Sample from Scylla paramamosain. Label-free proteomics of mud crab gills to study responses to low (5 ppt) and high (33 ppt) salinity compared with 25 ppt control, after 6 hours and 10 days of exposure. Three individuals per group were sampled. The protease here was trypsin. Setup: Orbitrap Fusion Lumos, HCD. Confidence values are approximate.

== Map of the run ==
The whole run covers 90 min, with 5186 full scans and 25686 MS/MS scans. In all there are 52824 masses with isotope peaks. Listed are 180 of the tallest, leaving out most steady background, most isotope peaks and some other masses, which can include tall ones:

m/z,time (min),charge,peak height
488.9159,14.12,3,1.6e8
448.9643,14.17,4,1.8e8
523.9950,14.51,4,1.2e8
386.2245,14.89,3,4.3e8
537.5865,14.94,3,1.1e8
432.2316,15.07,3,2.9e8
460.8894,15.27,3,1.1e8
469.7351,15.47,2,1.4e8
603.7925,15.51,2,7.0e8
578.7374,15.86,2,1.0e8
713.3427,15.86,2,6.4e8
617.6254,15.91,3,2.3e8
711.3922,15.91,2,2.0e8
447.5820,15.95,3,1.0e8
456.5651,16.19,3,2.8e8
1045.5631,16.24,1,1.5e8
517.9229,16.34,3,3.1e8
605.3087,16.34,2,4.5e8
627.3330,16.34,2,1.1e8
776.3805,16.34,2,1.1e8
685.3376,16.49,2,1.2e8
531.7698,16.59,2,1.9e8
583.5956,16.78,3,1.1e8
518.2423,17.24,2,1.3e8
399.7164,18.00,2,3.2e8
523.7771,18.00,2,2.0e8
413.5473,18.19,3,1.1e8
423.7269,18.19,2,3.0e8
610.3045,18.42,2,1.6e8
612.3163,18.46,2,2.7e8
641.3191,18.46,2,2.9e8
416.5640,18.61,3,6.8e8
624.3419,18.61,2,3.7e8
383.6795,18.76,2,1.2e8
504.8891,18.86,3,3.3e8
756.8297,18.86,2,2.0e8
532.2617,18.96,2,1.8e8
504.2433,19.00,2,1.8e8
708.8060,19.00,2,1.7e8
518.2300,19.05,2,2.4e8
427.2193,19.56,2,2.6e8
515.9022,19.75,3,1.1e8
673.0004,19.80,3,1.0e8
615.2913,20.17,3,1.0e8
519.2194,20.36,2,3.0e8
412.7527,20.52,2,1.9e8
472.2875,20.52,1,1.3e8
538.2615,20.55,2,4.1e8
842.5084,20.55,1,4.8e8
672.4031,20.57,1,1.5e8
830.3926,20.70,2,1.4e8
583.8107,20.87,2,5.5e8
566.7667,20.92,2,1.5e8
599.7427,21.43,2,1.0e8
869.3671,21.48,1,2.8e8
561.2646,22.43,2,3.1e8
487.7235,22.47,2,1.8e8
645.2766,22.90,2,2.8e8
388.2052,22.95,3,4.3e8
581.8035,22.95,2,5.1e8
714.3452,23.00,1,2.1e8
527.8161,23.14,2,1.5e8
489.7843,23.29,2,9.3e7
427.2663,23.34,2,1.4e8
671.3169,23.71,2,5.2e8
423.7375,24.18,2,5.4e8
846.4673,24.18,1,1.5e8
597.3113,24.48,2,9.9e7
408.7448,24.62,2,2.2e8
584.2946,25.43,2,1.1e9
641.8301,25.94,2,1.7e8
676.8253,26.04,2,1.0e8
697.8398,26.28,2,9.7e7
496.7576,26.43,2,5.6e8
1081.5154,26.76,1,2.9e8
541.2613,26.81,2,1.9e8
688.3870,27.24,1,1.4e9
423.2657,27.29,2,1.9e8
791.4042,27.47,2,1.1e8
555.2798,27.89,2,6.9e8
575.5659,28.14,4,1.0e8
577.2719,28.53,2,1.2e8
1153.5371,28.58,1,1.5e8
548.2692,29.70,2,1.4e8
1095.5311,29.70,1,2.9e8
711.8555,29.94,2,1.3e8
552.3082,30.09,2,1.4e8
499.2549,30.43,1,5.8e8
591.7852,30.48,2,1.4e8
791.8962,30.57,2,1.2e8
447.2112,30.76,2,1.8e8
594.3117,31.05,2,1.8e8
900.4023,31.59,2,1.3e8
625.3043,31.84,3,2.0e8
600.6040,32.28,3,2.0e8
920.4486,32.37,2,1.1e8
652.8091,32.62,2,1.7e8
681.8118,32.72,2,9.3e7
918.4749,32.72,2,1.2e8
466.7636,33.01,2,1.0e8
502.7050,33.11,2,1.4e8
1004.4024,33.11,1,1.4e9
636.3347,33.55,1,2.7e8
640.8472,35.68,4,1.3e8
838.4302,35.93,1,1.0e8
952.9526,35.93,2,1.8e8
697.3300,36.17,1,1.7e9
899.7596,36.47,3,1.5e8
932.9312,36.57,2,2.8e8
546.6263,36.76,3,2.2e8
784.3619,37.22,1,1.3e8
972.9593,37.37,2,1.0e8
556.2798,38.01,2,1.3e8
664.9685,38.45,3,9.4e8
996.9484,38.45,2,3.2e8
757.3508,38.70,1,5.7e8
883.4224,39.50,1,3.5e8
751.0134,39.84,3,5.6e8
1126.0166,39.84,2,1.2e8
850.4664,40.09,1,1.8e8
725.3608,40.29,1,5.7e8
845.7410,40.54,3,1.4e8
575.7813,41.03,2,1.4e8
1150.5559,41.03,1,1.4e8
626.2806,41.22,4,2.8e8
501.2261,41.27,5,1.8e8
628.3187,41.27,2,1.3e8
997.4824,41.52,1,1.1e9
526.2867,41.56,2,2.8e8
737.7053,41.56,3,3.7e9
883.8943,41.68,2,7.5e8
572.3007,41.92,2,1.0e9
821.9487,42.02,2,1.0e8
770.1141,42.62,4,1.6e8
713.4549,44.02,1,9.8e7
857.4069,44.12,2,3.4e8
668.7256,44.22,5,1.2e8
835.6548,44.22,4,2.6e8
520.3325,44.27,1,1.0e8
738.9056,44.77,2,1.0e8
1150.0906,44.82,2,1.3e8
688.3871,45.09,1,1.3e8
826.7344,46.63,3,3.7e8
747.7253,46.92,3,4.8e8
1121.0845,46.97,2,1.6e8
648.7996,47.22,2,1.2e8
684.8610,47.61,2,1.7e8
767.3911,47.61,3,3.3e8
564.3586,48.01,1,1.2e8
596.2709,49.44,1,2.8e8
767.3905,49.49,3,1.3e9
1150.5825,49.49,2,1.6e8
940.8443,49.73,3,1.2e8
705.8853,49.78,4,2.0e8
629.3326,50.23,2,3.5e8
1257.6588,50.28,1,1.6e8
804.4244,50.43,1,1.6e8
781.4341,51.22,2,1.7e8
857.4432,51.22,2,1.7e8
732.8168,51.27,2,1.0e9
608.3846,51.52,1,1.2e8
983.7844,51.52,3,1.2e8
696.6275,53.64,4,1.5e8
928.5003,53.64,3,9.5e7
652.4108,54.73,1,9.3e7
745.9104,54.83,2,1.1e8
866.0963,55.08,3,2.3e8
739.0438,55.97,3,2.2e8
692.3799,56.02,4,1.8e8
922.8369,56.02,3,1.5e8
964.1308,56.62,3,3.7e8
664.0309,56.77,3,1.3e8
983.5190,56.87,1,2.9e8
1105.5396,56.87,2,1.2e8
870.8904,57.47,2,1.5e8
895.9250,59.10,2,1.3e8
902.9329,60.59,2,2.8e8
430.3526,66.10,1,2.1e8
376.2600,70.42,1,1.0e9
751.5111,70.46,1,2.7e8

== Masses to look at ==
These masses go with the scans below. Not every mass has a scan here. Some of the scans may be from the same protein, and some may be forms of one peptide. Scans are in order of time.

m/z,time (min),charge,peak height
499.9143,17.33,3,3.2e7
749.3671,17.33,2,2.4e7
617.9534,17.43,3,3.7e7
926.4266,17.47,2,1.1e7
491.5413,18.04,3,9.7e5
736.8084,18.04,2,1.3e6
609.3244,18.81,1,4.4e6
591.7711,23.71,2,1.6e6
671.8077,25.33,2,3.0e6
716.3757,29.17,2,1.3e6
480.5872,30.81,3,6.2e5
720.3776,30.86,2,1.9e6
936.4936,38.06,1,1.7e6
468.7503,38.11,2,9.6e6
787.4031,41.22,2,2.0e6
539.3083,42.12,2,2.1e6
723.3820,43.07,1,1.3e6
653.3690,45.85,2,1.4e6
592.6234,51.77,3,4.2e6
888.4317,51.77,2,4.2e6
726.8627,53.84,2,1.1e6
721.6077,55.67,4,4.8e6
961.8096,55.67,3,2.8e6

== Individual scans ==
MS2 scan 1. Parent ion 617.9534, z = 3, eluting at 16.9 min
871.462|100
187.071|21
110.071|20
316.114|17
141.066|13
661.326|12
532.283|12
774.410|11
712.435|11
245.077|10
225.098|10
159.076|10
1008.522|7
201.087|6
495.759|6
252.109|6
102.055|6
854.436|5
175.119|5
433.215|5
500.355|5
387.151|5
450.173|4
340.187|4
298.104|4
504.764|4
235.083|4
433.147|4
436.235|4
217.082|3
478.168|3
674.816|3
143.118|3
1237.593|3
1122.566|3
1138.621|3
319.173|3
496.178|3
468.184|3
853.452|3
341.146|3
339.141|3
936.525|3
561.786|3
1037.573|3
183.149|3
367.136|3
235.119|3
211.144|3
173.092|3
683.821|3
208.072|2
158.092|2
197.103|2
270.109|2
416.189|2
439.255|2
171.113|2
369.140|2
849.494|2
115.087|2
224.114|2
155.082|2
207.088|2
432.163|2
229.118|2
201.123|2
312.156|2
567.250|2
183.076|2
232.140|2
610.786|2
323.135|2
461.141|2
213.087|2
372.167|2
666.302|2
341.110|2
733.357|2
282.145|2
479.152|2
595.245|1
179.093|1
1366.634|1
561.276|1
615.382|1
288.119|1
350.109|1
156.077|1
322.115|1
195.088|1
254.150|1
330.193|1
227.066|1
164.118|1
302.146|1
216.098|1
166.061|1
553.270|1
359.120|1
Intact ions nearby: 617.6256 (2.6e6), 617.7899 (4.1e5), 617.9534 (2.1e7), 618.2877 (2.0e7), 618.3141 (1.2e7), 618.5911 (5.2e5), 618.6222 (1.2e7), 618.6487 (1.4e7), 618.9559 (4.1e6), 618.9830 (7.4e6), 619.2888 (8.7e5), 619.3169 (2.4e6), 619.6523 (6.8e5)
Peak annotations: [(102.055, "immonium E"), (110.071, "immonium H"), (143.118, "internal AV-CO"), (158.092, "y1-NH3"), (159.076, "a2"), (171.113, "internal AV"), (173.092, "internal EA-CO"), (175.119, "y1"), (183.076, "internal EA-H2O"), (183.149, "internal PL-CO"), (187.071, "b2"), (201.087, "internal EA"), (201.123, "internal VE-CO"), (211.144, "internal PL"), (217.082, "internal DE-CO"), (224.114, "internal NH-CO"), (227.066, "internal DE-H2O"), (229.118, "internal VE"), (232.140, "y2"), (235.119, "internal HP"), (245.077, "internal DE"), (252.109, "internal NH"), (288.119, "a3"), (298.104, "b3-H2O"), (302.146, "y3-NH3"), (316.114, "b3"), (319.173, "y3"), (340.187, "internal PLE"), (341.110, "internal EN(deam)N-H2O"), (359.120, "internal EN(deam)N"), (367.136, "internal N(deam)NH"), (369.140, "b4-H2O"), (387.151, "b4"), (416.189, "y4-NH3"), (433.215, "y4"), (436.235, "y8 2+"), (439.255, "internal PLEV"), (495.759, "y9-H2O 2+"), (496.178, "internal EN(deam)NH"), (504.764, "y9 2+"), (532.283, "y5"), (553.270, "y10-NH3 2+"), (561.786, "y10 2+"), (610.786, "y11-NH3 2+"), (661.326, "y6"), (674.816, "y12-H2O 2+"), (683.821, "y12 2+"), (733.357, "y13 2+"), (774.410, "y7"), (853.452, "y8-H2O"), (854.436, "y8-NH3"), (871.462, "y8"), (1008.522, "y9"), (1122.566, "y10"), (1237.593, "y11"), (1366.634, "y12")]
Best hit: ADEAVEN(deam)NHPLEVNSGR [near certain]
From: Tyrosinase copper-binding domain-containing protein (O3P69_004987, A0AAW0UCQ1)

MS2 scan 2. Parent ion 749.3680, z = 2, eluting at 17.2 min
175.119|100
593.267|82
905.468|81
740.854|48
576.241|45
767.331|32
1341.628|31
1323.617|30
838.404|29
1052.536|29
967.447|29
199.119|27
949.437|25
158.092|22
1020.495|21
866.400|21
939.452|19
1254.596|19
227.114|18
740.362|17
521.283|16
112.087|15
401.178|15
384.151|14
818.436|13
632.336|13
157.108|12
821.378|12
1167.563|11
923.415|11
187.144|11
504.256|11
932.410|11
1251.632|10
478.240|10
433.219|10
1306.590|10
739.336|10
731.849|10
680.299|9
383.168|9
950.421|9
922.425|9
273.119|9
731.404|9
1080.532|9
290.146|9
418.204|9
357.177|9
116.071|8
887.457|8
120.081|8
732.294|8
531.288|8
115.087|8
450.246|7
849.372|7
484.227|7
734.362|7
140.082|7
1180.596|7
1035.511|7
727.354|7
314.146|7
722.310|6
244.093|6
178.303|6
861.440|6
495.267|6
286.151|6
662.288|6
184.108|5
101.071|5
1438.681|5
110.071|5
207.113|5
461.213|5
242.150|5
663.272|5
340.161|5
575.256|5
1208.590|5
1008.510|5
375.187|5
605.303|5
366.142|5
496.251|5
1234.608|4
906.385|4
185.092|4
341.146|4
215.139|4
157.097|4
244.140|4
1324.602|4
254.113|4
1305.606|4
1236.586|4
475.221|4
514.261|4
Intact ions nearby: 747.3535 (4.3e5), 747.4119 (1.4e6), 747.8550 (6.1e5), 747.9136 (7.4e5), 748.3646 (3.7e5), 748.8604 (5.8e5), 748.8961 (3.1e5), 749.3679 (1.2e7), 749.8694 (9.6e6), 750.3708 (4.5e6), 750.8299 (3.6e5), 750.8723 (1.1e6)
Peak annotations: [(101.071, "immonium Q"), (112.087, "immonium R-NH3"), (120.081, "immonium F"), (157.108, "y1-H2O"), (158.092, "y1-NH3"), (175.119, "y1"), (187.144, "internal TI-CO"), (215.139, "internal TI"), (227.114, "b2-NH3"), (242.150, "internal IQ"), (244.093, "internal QD"), (244.140, "b2"), (273.119, "y2-NH3"), (290.146, "y2"), (314.146, "b3-NH3"), (357.177, "internal IQD"), (375.187, "internal SSVT"), (401.178, "y3-NH3"), (418.204, "y3"), (450.246, "a4"), (461.213, "b4-NH3"), (475.221, "b9-H2O 2+"), (478.240, "b4"), (484.227, "b9 2+"), (514.261, "y4-NH3"), (531.288, "y4"), (575.256, "b5-H2O"), (576.241, "b5-NH3"), (593.267, "b5"), (632.336, "y5"), (662.288, "b6-H2O"), (663.272, "b6-NH3"), (680.299, "b6"), (731.404, "y6"), (739.336, "a7"), (740.362, "precursor-H2O 2+"), (740.854, "precursor-NH3 2+"), (767.331, "b7"), (818.436, "y7"), (838.404, "a8"), (849.372, "b8-NH3"), (866.400, "b8"), (887.457, "y8-H2O"), (905.468, "y8"), (939.452, "a9"), (949.437, "b9-H2O"), (950.421, "b9-NH3"), (967.447, "b9"), (1020.495, "y9"), (1052.536, "a10"), (1080.532, "b10"), (1167.563, "y10"), (1180.596, "a11"), (1208.590, "b11"), (1236.586, "y11-H2O"), (1254.596, "y11"), (1305.606, "b12-H2O"), (1306.590, "b12-NH3"), (1323.617, "b12"), (1324.602, "y12-NH3"), (1341.628, "y12")]
Best hit: RSSFDSSVTIQDR [near certain]
From: Tyrosinase copper-binding domain-containing protein (O3P69_004987, A0AAW0UCQ1)

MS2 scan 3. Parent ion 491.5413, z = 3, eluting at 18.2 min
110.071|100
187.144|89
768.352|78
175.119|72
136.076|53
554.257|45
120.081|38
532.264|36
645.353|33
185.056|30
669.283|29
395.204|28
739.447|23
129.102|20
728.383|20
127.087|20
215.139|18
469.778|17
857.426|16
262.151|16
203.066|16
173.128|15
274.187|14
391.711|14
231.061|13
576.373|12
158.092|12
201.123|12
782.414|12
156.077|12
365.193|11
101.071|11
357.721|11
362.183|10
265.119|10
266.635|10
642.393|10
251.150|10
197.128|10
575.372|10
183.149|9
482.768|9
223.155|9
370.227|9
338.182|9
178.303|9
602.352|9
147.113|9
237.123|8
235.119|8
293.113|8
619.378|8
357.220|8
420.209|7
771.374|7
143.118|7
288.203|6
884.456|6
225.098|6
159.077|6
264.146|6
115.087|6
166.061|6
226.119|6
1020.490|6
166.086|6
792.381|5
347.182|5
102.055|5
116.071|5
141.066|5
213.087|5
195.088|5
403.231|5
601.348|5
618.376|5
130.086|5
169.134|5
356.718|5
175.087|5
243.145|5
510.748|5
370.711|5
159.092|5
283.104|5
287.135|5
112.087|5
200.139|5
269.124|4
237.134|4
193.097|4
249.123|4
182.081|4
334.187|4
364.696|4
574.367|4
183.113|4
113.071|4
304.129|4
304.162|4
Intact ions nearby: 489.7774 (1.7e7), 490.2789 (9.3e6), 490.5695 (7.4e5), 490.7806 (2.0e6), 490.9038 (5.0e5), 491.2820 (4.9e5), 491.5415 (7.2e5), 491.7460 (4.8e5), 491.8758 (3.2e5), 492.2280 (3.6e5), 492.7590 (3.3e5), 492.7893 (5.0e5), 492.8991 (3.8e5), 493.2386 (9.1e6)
Peak annotations: [(102.055, "immonium E"), (110.071, "immonium H"), (112.087, "immonium R-NH3"), (136.076, "immonium Y"), (158.092, "y1-NH3"), (175.119, "y1"), (203.066, "a2"), (231.061, "b2"), (266.635, "y4 2+"), (338.182, "y2"), (395.204, "y3"), (532.264, "y4"), (645.353, "y5"), (728.383, "y6-CH4SO"), (792.381, "y6"), (857.426, "y7-CH4SO"), (1020.490, "y8-CH4SO")]
Best hit: DDGTYEM(ox)IHGYR [near certain]
From: glutamate dehydrogenase [NAD(P)(+)] (GDH, A0A0B5CZE6)

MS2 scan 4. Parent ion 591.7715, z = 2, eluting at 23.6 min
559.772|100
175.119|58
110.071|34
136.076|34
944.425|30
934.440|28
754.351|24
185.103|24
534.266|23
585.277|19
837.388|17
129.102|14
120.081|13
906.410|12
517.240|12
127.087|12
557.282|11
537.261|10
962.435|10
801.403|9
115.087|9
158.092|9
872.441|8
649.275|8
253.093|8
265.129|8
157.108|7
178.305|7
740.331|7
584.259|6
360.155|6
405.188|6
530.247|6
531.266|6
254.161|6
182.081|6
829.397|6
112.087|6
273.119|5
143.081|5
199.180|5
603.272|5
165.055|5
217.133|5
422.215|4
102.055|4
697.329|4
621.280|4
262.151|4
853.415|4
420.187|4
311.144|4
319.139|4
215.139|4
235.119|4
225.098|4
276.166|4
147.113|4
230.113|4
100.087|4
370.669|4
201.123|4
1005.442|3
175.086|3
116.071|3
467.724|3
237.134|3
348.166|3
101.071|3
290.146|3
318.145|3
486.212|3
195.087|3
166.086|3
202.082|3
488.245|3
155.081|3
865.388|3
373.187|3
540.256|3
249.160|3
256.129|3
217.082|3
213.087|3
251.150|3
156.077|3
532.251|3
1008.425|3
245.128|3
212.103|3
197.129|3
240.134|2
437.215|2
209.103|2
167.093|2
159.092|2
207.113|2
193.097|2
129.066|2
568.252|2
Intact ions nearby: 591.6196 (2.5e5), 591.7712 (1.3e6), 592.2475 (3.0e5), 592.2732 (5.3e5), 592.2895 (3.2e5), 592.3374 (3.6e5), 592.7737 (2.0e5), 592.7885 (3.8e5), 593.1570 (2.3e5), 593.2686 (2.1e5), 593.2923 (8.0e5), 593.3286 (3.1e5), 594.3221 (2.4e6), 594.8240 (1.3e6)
Peak annotations: [(112.087, "immonium R-NH3"), (120.081, "immonium F"), (136.076, "immonium Y"), (157.108, "a1"), (158.092, "y1-NH3"), (175.119, "y1"), (185.103, "b1"), (254.161, "a2"), (265.129, "b2-NH3"), (273.119, "y2-NH3"), (290.146, "y2"), (318.145, "internal GYP"), (360.155, "internal PFD"), (420.187, "y3-NH3"), (422.215, "b4-CH4SO"), (437.215, "y3"), (486.212, "b4"), (517.240, "y4-NH3"), (534.266, "y4"), (559.772, "precursor-CH4SO 2+"), (585.277, "b5-CH4SO"), (621.280, "a5"), (649.275, "b5"), (697.329, "y5"), (754.351, "y6"), (829.397, "b7-CH4SO"), (837.388, "y7-CH4SO"), (934.440, "y8-CH4SO"), (944.425, "b8-CH4SO"), (1008.425, "b8")]
Best hit: (fo)-RPM(ox)GYPFDR [very likely]
From: Tyrosinase copper-binding domain-containing protein (O3P69_004987, A0AAW0UCQ1)

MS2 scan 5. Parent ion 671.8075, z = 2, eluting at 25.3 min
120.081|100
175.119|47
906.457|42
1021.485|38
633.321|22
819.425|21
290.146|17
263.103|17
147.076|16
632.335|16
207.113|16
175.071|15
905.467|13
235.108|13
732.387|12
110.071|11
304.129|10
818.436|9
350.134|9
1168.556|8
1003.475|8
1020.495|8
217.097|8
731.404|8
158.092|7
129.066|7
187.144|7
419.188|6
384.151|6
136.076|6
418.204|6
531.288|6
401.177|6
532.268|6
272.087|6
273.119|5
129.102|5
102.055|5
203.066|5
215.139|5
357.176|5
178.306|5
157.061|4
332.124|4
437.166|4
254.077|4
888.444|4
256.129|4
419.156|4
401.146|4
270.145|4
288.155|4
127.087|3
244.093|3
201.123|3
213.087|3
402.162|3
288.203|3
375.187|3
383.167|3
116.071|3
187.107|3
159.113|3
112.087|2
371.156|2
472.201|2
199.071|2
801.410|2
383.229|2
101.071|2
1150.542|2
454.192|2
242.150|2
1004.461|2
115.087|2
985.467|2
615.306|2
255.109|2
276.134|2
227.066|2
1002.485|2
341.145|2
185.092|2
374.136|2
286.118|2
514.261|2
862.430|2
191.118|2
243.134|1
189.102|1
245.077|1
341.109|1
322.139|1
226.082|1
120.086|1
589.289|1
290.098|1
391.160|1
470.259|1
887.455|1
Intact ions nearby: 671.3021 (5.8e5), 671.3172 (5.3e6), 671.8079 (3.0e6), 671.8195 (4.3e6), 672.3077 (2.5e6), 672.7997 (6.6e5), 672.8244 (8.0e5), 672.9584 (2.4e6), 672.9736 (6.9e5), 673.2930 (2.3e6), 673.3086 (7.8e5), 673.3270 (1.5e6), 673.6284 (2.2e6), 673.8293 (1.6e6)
Peak annotations: [(112.087, "immonium R-NH3"), (120.081, "immonium F"), (147.076, "a2"), (157.061, "b2-H2O"), (158.092, "y1-NH3"), (159.113, "internal SV-CO"), (175.071, "b2"), (175.119, "y1"), (187.107, "internal SV"), (187.144, "internal TI-CO"), (201.123, "internal VT"), (203.066, "internal DS"), (207.113, "internal SF-CO"), (215.139, "internal TI"), (217.097, "internal SF-H2O"), (235.108, "internal SF"), (243.134, "internal IQ(deam)"), (245.077, "internal Q(deam)D"), (263.103, "internal FD"), (270.145, "internal SVT-H2O"), (272.087, "internal DSS-H2O"), (273.119, "y2-NH3"), (288.155, "internal SVT"), (290.098, "internal DSS"), (290.146, "y2"), (304.129, "b3-H2O"), (322.139, "b3"), (332.124, "internal SFD-H2O"), (350.134, "internal SFD"), (375.187, "internal SSVT"), (401.177, "y3-H2O"), (402.162, "y3-NH3"), (419.156, "b4-H2O"), (419.188, "y3"), (437.166, "b4"), (514.261, "y4-H2O"), (532.268, "y4"), (615.306, "y5-H2O"), (633.321, "y5"), (732.387, "y6"), (801.410, "y7-H2O"), (819.425, "y7"), (888.444, "y8-H2O"), (906.457, "y8"), (1003.475, "y9-H2O"), (1004.461, "y9-NH3"), (1021.485, "y9"), (1150.542, "y10-H2O"), (1168.556, "y10")]
Best hit: SSFDSSVTIQ(deam)DR [very likely]
From: Tyrosinase copper-binding domain-containing protein (O3P69_004987, A0AAW0UCQ1)

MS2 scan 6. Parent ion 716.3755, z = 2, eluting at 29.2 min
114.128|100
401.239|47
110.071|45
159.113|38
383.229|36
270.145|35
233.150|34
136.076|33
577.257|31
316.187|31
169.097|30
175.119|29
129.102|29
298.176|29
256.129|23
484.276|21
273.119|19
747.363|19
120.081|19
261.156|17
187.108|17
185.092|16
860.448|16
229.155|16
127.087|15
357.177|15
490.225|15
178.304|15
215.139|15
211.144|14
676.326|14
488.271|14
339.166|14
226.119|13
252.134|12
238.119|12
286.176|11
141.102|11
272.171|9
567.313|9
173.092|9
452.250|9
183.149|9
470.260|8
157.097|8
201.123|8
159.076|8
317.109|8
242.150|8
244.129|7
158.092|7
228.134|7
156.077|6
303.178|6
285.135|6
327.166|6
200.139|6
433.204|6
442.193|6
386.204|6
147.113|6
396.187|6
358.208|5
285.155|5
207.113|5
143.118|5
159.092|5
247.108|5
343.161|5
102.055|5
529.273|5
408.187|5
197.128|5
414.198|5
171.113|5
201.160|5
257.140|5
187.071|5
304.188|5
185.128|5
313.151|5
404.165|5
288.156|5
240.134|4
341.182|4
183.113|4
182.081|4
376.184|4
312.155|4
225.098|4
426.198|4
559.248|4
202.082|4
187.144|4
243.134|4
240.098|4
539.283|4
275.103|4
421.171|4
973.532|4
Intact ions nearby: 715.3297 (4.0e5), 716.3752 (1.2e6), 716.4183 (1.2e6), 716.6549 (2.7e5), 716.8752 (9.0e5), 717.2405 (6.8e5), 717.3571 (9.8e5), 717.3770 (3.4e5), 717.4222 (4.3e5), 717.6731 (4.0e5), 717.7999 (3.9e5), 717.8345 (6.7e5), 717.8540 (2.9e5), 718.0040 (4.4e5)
Peak annotations: [(129.102, "y1-H2O"), (147.113, "y1"), (159.113, "a2"), (169.097, "b2-H2O"), (187.108, "b2"), (202.082, "internal SGG"), (244.129, "y2-NH3"), (261.156, "y2"), (270.145, "b3-H2O"), (273.119, "internal TGN"), (285.155, "internal GNI"), (288.156, "b3"), (317.109, "internal SGGD"), (327.166, "b4-H2O"), (376.184, "y3"), (386.204, "internal TGNI"), (433.204, "y4"), (442.193, "b5-NH3"), (490.225, "y5"), (559.248, "y6-H2O"), (577.257, "y6"), (676.326, "y7"), (747.363, "y8"), (860.448, "y9"), (973.532, "y10")]
Best hit: SVTGNILAVSGGDNK [near certain]
From: Protein SEC13 homolog (O3P69_012264, A0AAW0TCB7)

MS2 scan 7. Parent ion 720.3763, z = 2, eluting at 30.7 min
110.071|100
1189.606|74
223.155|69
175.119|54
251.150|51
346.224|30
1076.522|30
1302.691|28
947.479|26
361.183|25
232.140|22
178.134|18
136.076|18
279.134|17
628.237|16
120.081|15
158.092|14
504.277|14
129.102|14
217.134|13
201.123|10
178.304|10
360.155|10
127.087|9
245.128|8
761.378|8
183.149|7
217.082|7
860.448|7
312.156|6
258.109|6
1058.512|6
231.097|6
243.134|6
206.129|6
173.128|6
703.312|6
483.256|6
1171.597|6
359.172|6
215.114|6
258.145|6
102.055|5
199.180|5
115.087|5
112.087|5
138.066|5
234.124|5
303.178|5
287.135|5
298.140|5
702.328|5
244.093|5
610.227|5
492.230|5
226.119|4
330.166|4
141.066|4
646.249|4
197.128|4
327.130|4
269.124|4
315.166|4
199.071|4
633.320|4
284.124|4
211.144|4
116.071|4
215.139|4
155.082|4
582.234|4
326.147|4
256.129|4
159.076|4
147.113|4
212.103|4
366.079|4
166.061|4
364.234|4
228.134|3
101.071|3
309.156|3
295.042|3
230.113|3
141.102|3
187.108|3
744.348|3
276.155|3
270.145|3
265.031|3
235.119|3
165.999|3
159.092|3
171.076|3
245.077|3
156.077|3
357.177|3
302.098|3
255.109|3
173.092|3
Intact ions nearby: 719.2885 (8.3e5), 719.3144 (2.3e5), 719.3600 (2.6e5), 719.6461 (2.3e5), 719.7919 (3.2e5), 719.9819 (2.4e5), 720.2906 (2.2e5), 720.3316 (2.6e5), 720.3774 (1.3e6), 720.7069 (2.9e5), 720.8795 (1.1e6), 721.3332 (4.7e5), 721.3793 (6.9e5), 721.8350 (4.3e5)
Peak annotations: [(101.071, "immonium Q"), (102.055, "immonium E"), (110.071, "immonium H"), (112.087, "immonium R-NH3"), (158.092, "y1-NH3"), (173.128, "internal SL-CO"), (175.119, "y1"), (187.108, "internal SV"), (199.071, "internal ES-H2O"), (201.123, "internal SL"), (215.139, "internal LE-CO"), (217.082, "internal ES"), (223.155, "a2"), (228.134, "internal VQ"), (230.113, "internal QE-CO"), (243.134, "internal LE"), (251.150, "b2"), (258.109, "internal QE"), (287.135, "y2-NH3"), (312.156, "internal LES-H2O"), (315.166, "internal SVQ"), (330.166, "internal LES"), (346.224, "b3-H2O"), (357.177, "internal VQE"), (364.234, "b3"), (504.277, "y4"), (633.320, "y5"), (744.348, "y6-NH3"), (761.378, "y6"), (860.448, "y7"), (947.479, "y8"), (1058.512, "y9-H2O"), (1076.522, "y9"), (1171.597, "y10-H2O"), (1189.606, "y10"), (1302.691, "y11")]
Best hit: HLLESVQESLER [near certain]
From: glutamate dehydrogenase [NAD(P)(+)] (GDH, A0A0B5CZE6)

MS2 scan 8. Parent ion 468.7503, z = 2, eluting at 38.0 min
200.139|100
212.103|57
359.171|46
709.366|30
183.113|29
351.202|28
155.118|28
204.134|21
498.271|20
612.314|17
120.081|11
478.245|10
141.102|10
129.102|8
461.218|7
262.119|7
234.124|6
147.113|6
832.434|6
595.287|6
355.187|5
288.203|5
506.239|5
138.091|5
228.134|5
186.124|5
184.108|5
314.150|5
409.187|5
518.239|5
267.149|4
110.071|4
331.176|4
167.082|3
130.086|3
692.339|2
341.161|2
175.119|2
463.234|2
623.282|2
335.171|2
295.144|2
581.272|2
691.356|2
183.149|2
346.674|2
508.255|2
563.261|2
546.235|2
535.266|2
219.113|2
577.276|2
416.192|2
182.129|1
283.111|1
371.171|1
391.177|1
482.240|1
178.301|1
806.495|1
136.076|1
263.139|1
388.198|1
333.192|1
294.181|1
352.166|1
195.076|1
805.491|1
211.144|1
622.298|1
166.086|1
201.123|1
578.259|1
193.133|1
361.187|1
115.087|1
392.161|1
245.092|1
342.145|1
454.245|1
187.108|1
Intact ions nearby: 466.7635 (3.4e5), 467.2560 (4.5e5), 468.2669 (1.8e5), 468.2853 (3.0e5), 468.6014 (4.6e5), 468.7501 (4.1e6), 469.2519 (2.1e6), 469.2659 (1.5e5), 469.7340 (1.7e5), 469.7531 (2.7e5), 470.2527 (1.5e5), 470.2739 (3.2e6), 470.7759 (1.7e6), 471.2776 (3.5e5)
Peak annotations: [(120.081, "immonium F"), (129.102, "y1-H2O"), (130.086, "y1-NH3"), (147.113, "y1"), (183.149, "internal LP-CO"), (184.108, "internal PN-CO"), (186.124, "y2-H2O"), (187.108, "y2-NH3"), (200.139, "a2"), (204.134, "y2"), (211.144, "internal LP"), (212.103, "internal PN"), (228.134, "b2"), (234.124, "internal NF-CO"), (262.119, "internal NF"), (267.149, "internal FF-CO"), (295.144, "internal FF"), (333.192, "y3-H2O"), (346.674, "y6-NH3 2+"), (351.202, "y3"), (352.166, "internal FFG"), (355.187, "y6 2+"), (359.171, "internal PNF"), (409.187, "internal NFF"), (498.271, "y4"), (506.239, "internal PNFF"), (563.261, "internal PNFFG"), (595.287, "y5-NH3"), (612.314, "y5"), (692.339, "y6-NH3"), (709.366, "y6")]
Best hit: NLPNFFGK [near certain]
From: Tyrosinase copper-binding domain-containing protein (O3P69_004987, A0AAW0UCQ1)

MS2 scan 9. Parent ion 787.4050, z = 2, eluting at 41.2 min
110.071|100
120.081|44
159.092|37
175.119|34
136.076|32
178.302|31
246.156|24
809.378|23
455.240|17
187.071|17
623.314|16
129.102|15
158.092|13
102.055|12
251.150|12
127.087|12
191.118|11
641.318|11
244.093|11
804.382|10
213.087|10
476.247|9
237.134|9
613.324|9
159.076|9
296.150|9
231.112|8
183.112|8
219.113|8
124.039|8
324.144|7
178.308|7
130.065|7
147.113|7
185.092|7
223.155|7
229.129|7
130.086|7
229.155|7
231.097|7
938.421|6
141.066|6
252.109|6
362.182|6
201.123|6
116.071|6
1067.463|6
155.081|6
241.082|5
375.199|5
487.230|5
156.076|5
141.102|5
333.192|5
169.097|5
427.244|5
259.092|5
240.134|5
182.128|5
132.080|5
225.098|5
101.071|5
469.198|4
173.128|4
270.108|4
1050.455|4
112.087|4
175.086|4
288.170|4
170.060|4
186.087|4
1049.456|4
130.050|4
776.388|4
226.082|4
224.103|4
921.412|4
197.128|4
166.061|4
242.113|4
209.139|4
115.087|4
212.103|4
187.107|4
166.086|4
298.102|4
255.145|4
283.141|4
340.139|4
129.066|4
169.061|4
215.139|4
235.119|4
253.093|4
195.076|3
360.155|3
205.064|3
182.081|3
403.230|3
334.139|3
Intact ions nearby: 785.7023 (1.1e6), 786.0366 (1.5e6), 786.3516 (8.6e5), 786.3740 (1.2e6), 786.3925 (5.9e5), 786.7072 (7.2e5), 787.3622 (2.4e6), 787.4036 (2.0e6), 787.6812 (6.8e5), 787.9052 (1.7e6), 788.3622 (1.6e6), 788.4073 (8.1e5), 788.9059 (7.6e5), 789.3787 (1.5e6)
Peak annotations: -
Best hit: unassigned
Part of the spectrum fits: AFVHWYVGEGM(ox)EEGEFTEAR [z=3] - y1 175.119, b2 219.113, y2 246.156, y3 375.199, b4 455.240, y4 476.247, y5 623.314, b5 641.318, b6 804.382, y7 809.378, y8 938.421, y9 1067.463

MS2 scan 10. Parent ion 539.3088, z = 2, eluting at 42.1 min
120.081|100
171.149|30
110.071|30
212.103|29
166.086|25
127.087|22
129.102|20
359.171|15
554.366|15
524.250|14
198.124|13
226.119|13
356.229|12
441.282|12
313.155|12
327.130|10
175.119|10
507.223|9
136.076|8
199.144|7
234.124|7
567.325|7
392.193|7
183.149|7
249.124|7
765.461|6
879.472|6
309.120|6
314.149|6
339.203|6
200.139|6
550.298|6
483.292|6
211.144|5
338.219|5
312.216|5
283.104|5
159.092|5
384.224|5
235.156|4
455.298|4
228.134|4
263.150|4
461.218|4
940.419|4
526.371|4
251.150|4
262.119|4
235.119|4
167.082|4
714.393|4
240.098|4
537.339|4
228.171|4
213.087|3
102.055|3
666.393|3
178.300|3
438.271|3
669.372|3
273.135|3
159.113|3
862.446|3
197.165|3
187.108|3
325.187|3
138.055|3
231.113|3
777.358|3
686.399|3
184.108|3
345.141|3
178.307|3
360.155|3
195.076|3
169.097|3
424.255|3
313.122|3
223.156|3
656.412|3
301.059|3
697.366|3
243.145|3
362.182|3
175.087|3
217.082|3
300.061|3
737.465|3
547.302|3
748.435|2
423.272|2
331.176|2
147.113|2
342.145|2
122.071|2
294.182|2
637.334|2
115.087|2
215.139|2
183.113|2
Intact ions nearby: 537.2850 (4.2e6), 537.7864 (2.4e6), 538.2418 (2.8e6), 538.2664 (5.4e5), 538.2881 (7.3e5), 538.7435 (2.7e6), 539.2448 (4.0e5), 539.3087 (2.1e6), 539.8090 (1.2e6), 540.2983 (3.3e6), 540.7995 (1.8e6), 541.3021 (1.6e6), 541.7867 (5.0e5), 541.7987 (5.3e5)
Peak annotations: [(120.081, "immonium F"), (166.086, "y1"), (171.149, "a2"), (199.144, "b2"), (313.155, "y2"), (325.187, "internal NLP"), (356.229, "internal KNL"), (359.171, "internal PNF"), (423.272, "b4-H2O"), (424.255, "b4-NH3"), (441.282, "b4"), (455.298, "internal VKNL"), (507.223, "y4-NH3"), (524.250, "y4"), (526.371, "a5"), (537.339, "b5-NH3"), (554.366, "b5"), (637.334, "y5"), (737.465, "a7"), (748.435, "b7-NH3"), (765.461, "b7"), (862.446, "y7-NH3"), (879.472, "y7")]
Best hit: VVKNLPNFF [near certain]
From: Tyrosinase copper-binding domain-containing protein (O3P69_004987, A0AAW0UCQ1)

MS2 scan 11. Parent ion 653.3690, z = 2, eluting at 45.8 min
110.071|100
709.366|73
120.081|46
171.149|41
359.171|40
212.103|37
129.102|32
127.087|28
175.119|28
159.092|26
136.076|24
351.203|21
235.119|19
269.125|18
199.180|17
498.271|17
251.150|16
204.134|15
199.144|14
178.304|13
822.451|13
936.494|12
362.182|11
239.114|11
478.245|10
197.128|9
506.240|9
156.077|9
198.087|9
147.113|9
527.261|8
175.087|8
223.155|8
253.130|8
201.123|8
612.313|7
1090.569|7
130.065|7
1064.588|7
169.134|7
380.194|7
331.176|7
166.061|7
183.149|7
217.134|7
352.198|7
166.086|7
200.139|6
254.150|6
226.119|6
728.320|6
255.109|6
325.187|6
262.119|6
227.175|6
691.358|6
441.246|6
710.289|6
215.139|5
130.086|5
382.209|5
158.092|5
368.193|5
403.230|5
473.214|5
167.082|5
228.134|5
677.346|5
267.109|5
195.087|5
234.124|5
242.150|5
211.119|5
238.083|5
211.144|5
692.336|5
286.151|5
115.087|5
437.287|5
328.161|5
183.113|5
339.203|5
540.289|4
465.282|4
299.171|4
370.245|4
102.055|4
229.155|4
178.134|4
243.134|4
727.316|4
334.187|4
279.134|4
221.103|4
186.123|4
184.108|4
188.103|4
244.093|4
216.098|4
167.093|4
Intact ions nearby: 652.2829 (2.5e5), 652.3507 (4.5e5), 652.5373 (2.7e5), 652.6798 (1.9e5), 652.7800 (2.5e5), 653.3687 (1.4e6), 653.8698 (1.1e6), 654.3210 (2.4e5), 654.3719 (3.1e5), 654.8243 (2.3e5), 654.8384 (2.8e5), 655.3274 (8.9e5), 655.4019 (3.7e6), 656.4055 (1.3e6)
Relative to scan 8, this peptide measures about 369.24 Da heavier. Recurring here: that scan's y1, y2, y3, y4, y5 and y6.
Peak annotations: [(120.081, "immonium F"), (129.102, "y1-H2O"), (130.086, "y1-NH3"), (147.113, "y1"), (171.149, "a2"), (186.123, "y2-H2O"), (199.144, "b2"), (204.134, "y2"), (325.187, "internal NLP"), (339.203, "b6-NH3 2+"), (351.203, "y3"), (359.171, "internal PNF"), (370.245, "b3"), (498.271, "y4"), (506.240, "internal PNFF"), (612.313, "y5"), (692.336, "y6-NH3"), (709.366, "y6"), (822.451, "y7"), (936.494, "y8"), (1090.569, "y9-NH3")]
Best hit: VVK(carb)NLPNFFGK [very likely]
From: Tyrosinase copper-binding domain-containing protein (O3P69_004987, A0AAW0UCQ1)

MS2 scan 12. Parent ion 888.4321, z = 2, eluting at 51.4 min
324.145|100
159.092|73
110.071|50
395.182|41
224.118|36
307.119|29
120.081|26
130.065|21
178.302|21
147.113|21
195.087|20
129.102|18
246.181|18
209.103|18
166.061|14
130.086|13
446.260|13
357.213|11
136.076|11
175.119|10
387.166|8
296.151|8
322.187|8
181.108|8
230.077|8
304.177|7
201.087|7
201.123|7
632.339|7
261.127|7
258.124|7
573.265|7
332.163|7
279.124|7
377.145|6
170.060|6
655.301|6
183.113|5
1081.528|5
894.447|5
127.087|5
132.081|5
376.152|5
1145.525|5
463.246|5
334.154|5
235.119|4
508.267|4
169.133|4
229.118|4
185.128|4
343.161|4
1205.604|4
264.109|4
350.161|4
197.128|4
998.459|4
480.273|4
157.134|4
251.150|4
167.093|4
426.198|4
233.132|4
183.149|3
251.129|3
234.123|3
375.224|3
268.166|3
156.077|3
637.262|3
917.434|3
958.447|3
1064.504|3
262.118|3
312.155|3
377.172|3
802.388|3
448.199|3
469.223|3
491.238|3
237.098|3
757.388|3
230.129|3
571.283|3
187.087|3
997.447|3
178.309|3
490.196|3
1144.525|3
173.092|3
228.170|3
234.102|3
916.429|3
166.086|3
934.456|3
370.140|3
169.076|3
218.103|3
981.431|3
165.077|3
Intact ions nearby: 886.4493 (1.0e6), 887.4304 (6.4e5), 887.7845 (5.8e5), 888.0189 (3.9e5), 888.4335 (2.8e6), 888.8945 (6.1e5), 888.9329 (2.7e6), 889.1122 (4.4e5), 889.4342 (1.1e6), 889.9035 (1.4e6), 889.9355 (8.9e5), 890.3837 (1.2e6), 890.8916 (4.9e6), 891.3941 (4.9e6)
Peak annotations: [(110.071, "immonium H"), (120.081, "immonium F"), (129.102, "y1-H2O"), (130.086, "y1-NH3"), (147.113, "y1"), (157.134, "internal AI-CO"), (159.092, "immonium W"), (173.092, "internal AE-CO"), (181.108, "internal HA-CO"), (185.128, "internal AI"), (201.087, "internal AE"), (201.123, "internal ID-CO"), (209.103, "internal HA"), (228.170, "y2-H2O"), (229.118, "internal ID"), (230.077, "internal DN"), (230.129, "internal WA-CO"), (233.132, "internal IM(ox)-CO"), (234.123, "internal NF-CO"), (246.181, "y2"), (258.124, "internal WA"), (261.127, "internal IM(ox)"), (262.118, "internal NF"), (296.151, "a2"), (322.187, "internal HAI"), (324.145, "b2"), (332.163, "internal AIM(ox)"), (334.154, "internal FW"), (343.161, "internal IDN"), (357.213, "y3-H2O"), (375.224, "y3"), (376.152, "internal M(ox)ID"), (377.145, "internal DNF"), (377.172, "b3-H2O"), (387.166, "internal WAE"), (395.182, "b3"), (446.260, "y4"), (448.199, "internal NFW"), (469.223, "internal HAIM(ox)"), (480.273, "a4"), (490.196, "internal M(ox)IDN"), (508.267, "b4"), (632.339, "y5"), (655.301, "b5"), (997.447, "b8"), (1144.525, "b9")]
Best hit: WHAIM(ox)IDNFWAEVK [near certain]
From: Tyrosinase copper-binding domain-containing protein (O3P69_004987, A0AAW0UCQ1)

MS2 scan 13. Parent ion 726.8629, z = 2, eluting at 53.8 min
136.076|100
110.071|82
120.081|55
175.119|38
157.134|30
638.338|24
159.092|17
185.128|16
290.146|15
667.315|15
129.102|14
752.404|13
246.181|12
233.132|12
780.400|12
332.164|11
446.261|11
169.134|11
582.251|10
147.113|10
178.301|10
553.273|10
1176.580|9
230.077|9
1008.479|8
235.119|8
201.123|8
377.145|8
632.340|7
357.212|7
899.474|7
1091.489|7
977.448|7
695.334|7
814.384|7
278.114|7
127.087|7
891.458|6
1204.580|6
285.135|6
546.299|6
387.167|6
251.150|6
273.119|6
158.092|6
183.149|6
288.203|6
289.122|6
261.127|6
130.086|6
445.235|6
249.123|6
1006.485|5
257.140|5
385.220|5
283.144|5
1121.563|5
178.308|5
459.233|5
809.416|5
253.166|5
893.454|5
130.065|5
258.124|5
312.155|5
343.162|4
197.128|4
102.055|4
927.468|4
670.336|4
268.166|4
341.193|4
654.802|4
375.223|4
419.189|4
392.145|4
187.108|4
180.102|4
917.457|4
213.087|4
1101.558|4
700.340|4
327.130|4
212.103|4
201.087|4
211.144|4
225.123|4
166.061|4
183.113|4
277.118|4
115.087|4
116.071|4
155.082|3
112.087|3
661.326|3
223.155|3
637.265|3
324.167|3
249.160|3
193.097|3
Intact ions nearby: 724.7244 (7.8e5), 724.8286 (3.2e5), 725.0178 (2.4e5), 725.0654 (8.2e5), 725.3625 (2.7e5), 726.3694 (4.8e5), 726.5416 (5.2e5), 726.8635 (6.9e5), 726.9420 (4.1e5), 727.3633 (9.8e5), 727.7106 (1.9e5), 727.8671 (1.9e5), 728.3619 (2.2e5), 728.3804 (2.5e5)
Relative to scan 12, this peptide measures about 323.14 Da lighter. The peaks in common include that scan's y1, y2, y3, y4 and y5. Moved by the same mass: scan 12's b4 to 185.128 (b2 here), b5 to 332.164 (b3 here).
Peak annotations: [(102.055, "immonium E"), (120.081, "immonium F"), (129.102, "y1-H2O"), (130.086, "y1-NH3"), (147.113, "y1"), (157.134, "a2"), (159.092, "immonium W"), (185.128, "b2"), (246.181, "y2"), (268.166, "b3-CH4SO"), (332.164, "b3"), (343.162, "internal IDN"), (357.212, "y3-H2O"), (375.223, "y3"), (377.145, "internal DNF"), (387.167, "internal WAE"), (446.261, "y4"), (632.340, "y5"), (893.454, "y7"), (1008.479, "y8"), (1121.563, "y9")]
Best hit: AIM(ox)IDNFWAEVK [near certain]
From: Tyrosinase copper-binding domain-containing protein (O3P69_004987, A0AAW0UCQ1)

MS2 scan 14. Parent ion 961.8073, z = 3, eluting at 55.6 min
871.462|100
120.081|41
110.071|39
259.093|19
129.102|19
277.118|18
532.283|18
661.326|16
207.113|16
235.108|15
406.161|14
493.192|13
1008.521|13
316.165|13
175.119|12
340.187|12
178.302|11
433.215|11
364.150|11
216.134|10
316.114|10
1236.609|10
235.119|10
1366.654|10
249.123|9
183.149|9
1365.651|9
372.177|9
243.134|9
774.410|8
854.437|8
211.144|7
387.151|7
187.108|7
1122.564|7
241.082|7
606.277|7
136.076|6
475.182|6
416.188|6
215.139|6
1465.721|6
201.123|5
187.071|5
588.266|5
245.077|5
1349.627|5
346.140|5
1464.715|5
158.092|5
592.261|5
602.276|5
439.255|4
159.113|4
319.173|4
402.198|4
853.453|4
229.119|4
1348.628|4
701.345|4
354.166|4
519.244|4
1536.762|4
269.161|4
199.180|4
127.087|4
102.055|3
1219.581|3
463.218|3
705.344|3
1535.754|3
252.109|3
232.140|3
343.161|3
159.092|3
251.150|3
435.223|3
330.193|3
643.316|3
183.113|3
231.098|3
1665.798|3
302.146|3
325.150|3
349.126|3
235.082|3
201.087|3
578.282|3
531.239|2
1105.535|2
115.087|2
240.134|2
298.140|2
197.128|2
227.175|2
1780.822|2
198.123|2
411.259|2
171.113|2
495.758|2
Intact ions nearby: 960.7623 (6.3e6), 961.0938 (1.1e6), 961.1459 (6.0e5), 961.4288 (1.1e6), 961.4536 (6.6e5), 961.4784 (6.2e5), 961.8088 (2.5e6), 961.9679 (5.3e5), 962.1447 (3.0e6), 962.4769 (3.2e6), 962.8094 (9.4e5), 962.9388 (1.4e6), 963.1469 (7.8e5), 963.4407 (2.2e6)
Relative to scan 1, the neutral mass is about 1031.56 Da heavier. The peaks in common include scan 1's y3, y4, y5, y6, y7, y8, y9 and y10.
Peak annotations: [(102.055, "immonium E"), (110.071, "immonium H"), (120.081, "immonium F"), (158.092, "y1-NH3"), (159.113, "a2"), (171.113, "internal AV"), (175.119, "y1"), (183.113, "internal IS-H2O"), (183.149, "internal PL-CO"), (187.071, "internal AD"), (187.108, "b2"), (198.123, "internal SK-H2O"), (199.180, "internal LI-CO"), (201.087, "internal EA"), (201.123, "internal IS"), (207.113, "internal SF-CO"), (211.144, "internal PL"), (215.139, "internal EL-CO"), (216.134, "internal SK"), (227.175, "internal LI"), (229.119, "internal VE"), (231.098, "internal EE-CO"), (232.140, "y2"), (235.108, "internal SF"), (235.119, "internal HP"), (241.082, "internal EE-H2O"), (243.134, "internal EL"), (245.077, "internal DE"), (249.123, "internal FE-CO"), (252.109, "internal NH"), (259.093, "internal EE"), (277.118, "internal FE"), (302.146, "y3-NH3"), (316.114, "internal ADE"), (316.165, "b3-H2O"), (319.173, "y3"), (325.150, "internal VEN-H2O"), (340.187, "internal PLE"), (343.161, "internal VEN"), (346.140, "internal SFE-H2O"), (354.166, "internal EEL-H2O"), (364.150, "internal SFE"), (372.177, "internal EEL"), (387.151, "internal ADEA"), (402.198, "internal SKAD"), (406.161, "internal FEE"), (416.188, "y4-NH3"), (433.215, "y4"), (435.223, "a4"), (439.255, "internal PLEV"), (463.218, "b4"), (493.192, "internal SFEE"), (495.758, "y9-H2O 2+"), (519.244, "internal FEEL"), (532.283, "y5"), (592.261, "b5"), (643.316, "y6-H2O"), (661.326, "y6"), (701.345, "b13-H2O 2+"), (705.344, "b6"), (774.410, "y7"), (853.453, "y8-H2O"), (854.437, "y8-NH3"), (871.462, "y8"), (1008.521, "y9"), (1105.535, "y10-NH3"), (1122.564, "y10"), (1219.581, "y11-NH3"), (1236.609, "y11"), (1348.628, "y12-NH3"), (1349.627, "y12-NH3 isotope"), (1365.651, "y12"), (1366.654, "y12 isotope"), (1464.715, "y13"), (1465.721, "y13 isotope"), (1535.754, "y14"), (1536.762, "y14 isotope")]
Best hit: VSFEELISKADEAVENNHPLEVNSGR [near certain]
From: Tyrosinase copper-binding domain-containing protein (O3P69_004987, A0AAW0UCQ1)

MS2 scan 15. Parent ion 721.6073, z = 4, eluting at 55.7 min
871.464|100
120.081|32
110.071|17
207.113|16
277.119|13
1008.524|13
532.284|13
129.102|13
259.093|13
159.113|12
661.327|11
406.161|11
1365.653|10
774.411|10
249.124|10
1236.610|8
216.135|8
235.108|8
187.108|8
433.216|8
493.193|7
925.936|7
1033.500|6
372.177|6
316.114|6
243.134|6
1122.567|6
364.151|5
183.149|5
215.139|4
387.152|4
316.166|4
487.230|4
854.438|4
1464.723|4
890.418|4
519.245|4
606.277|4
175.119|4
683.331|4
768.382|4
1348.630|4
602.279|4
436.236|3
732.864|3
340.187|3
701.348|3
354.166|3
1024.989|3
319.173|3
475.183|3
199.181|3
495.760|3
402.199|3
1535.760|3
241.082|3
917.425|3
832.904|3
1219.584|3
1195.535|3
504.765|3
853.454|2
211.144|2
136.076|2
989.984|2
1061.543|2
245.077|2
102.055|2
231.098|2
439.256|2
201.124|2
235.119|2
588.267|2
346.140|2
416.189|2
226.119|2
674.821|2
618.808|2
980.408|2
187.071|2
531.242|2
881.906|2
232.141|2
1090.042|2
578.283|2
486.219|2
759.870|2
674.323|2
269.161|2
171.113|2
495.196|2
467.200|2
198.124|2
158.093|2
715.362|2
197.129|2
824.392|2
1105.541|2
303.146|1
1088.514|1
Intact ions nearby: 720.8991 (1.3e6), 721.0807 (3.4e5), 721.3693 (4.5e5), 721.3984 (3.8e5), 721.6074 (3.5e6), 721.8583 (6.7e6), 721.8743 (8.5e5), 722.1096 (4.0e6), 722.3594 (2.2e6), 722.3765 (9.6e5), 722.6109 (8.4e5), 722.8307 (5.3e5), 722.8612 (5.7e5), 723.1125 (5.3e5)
Same neutral mass as scan 14, in a different charge state and at about the same time. Shared peaks include that scan's y7, y8, y9, y10, y11, y12, y13 and y14.
Peak annotations: [(102.055, "immonium E"), (110.071, "immonium H"), (120.081, "immonium F"), (158.093, "y1-NH3"), (159.113, "a2"), (171.113, "internal AV"), (175.119, "y1"), (183.149, "internal PL-CO"), (187.071, "internal AD"), (187.108, "b2"), (198.124, "internal SK-H2O"), (201.124, "internal IS"), (207.113, "internal SF-CO"), (211.144, "internal PL"), (215.139, "internal EL-CO"), (216.135, "internal SK"), (231.098, "internal EE-CO"), (232.141, "y2"), (235.108, "internal SF"), (235.119, "internal HP"), (241.082, "internal EE-H2O"), (243.134, "internal EL"), (245.077, "internal DE"), (249.124, "internal FE-CO"), (259.093, "internal EE"), (277.119, "internal FE"), (316.114, "internal ADE"), (316.166, "b3-H2O"), (319.173, "y3"), (340.187, "internal PLE"), (346.140, "internal SFE-H2O"), (354.166, "internal EEL-H2O"), (364.151, "internal SFE"), (372.177, "internal EEL"), (387.152, "internal ADEA"), (402.199, "internal SKAD"), (406.161, "internal FEE"), (416.189, "y4-NH3"), (433.216, "y4"), (436.236, "y8 2+"), (439.256, "internal PLEV"), (493.193, "internal SFEE"), (495.196, "internal ENNH"), (495.760, "y9-H2O 2+"), (504.765, "y9 2+"), (519.245, "internal FEEL"), (532.284, "y5"), (618.808, "y11 2+"), (661.327, "y6"), (674.323, "y12-H2O 2+"), (674.821, "y12-NH3 2+"), (683.331, "y12 2+"), (701.348, "b13-H2O 2+"), (732.864, "y13 2+"), (759.870, "y14-NH3 2+"), (768.382, "y14 2+"), (774.411, "y7"), (824.392, "y15-NH3 2+"), (832.904, "y15 2+"), (853.454, "y8-H2O"), (854.438, "y8-NH3"), (871.464, "y8"), (881.906, "y16-NH3 2+"), (890.418, "y16 2+"), (917.425, "y17-NH3 2+"), (925.936, "y17 2+"), (989.984, "y18 2+"), (1008.524, "y9"), (1024.989, "y19-NH3 2+"), (1033.500, "y19 2+"), (1090.042, "y20 2+"), (1105.541, "y10-NH3"), (1122.567, "y10"), (1219.584, "y11-NH3"), (1236.610, "y11"), (1348.630, "y12-NH3"), (1365.653, "y12"), (1464.723, "y13"), (1535.760, "y14")]
Best hit: VSFEELISKADEAVENNHPLEVNSGR [near certain]
From: Tyrosinase copper-binding domain-containing protein (O3P69_004987, A0AAW0UCQ1)

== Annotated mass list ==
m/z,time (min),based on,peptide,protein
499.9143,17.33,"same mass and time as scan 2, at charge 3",RSSFDSSVTIQDR,Tyrosinase copper-binding domain-containing protein (A0AAW0UCQ1)
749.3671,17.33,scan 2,RSSFDSSVTIQDR,Tyrosinase copper-binding domain-containing protein (A0AAW0UCQ1)
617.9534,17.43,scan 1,ADEAVEN(deam)NHPLEVNSGR,Tyrosinase copper-binding domain-containing protein (A0AAW0UCQ1)
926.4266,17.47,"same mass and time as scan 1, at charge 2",ADEAVEN(deam)NHPLEVNSGR,Tyrosinase copper-binding domain-containing protein (A0AAW0UCQ1)
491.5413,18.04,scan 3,DDGTYEM(ox)IHGYR,GDH
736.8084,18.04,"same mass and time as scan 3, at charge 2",DDGTYEM(ox)IHGYR,GDH
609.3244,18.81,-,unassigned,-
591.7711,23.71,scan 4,(fo)-RPM(ox)GYPFDR,Tyrosinase copper-binding domain-containing protein (A0AAW0UCQ1)
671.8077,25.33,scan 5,SSFDSSVTIQ(deam)DR,Tyrosinase copper-binding domain-containing protein (A0AAW0UCQ1)
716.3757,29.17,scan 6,SVTGNILAVSGGDNK,Protein SEC13 homolog (A0AAW0TCB7)
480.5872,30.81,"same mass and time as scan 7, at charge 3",HLLESVQESLER,GDH
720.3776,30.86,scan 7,HLLESVQESLER,GDH
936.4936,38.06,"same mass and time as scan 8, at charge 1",NLPNFFGK,Tyrosinase copper-binding domain-containing protein (A0AAW0UCQ1)
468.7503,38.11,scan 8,NLPNFFGK,Tyrosinase copper-binding domain-containing protein (A0AAW0UCQ1)
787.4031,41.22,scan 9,unassigned,-
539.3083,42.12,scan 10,VVKNLPNFF,Tyrosinase copper-binding domain-containing protein (A0AAW0UCQ1)
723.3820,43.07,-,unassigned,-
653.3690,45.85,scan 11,VVK(carb)NLPNFFGK,Tyrosinase copper-binding domain-containing protein (A0AAW0UCQ1)
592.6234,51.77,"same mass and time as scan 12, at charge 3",WHAIM(ox)IDNFWAEVK,Tyrosinase copper-binding domain-containing protein (A0AAW0UCQ1)
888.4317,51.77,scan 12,WHAIM(ox)IDNFWAEVK,Tyrosinase copper-binding domain-containing protein (A0AAW0UCQ1)
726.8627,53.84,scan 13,AIM(ox)IDNFWAEVK,Tyrosinase copper-binding domain-containing protein (A0AAW0UCQ1)
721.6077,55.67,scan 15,VSFEELISKADEAVENNHPLEVNSGR,Tyrosinase copper-binding domain-containing protein (A0AAW0UCQ1)
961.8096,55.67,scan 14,VSFEELISKADEAVENNHPLEVNSGR,Tyrosinase copper-binding domain-containing protein (A0AAW0UCQ1)

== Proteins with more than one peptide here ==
- Scans 1, 2, 4, 5, 8, 10, 11, 12, 13, 14 and 15: 10 peptides of Tyrosinase copper-binding domain-containing protein (O3P69_004987, A0AAW0UCQ1). These scans cover residues 510-523, 531-569, 629-637 and 644-654 of its 664 residues.
- Scans 3 and 7: 2 peptides of glutamate dehydrogenase [NAD(P)(+)] (GDH, A0A0B5CZE6). These scans cover residues 119-130 and 460-471 of its 553 residues.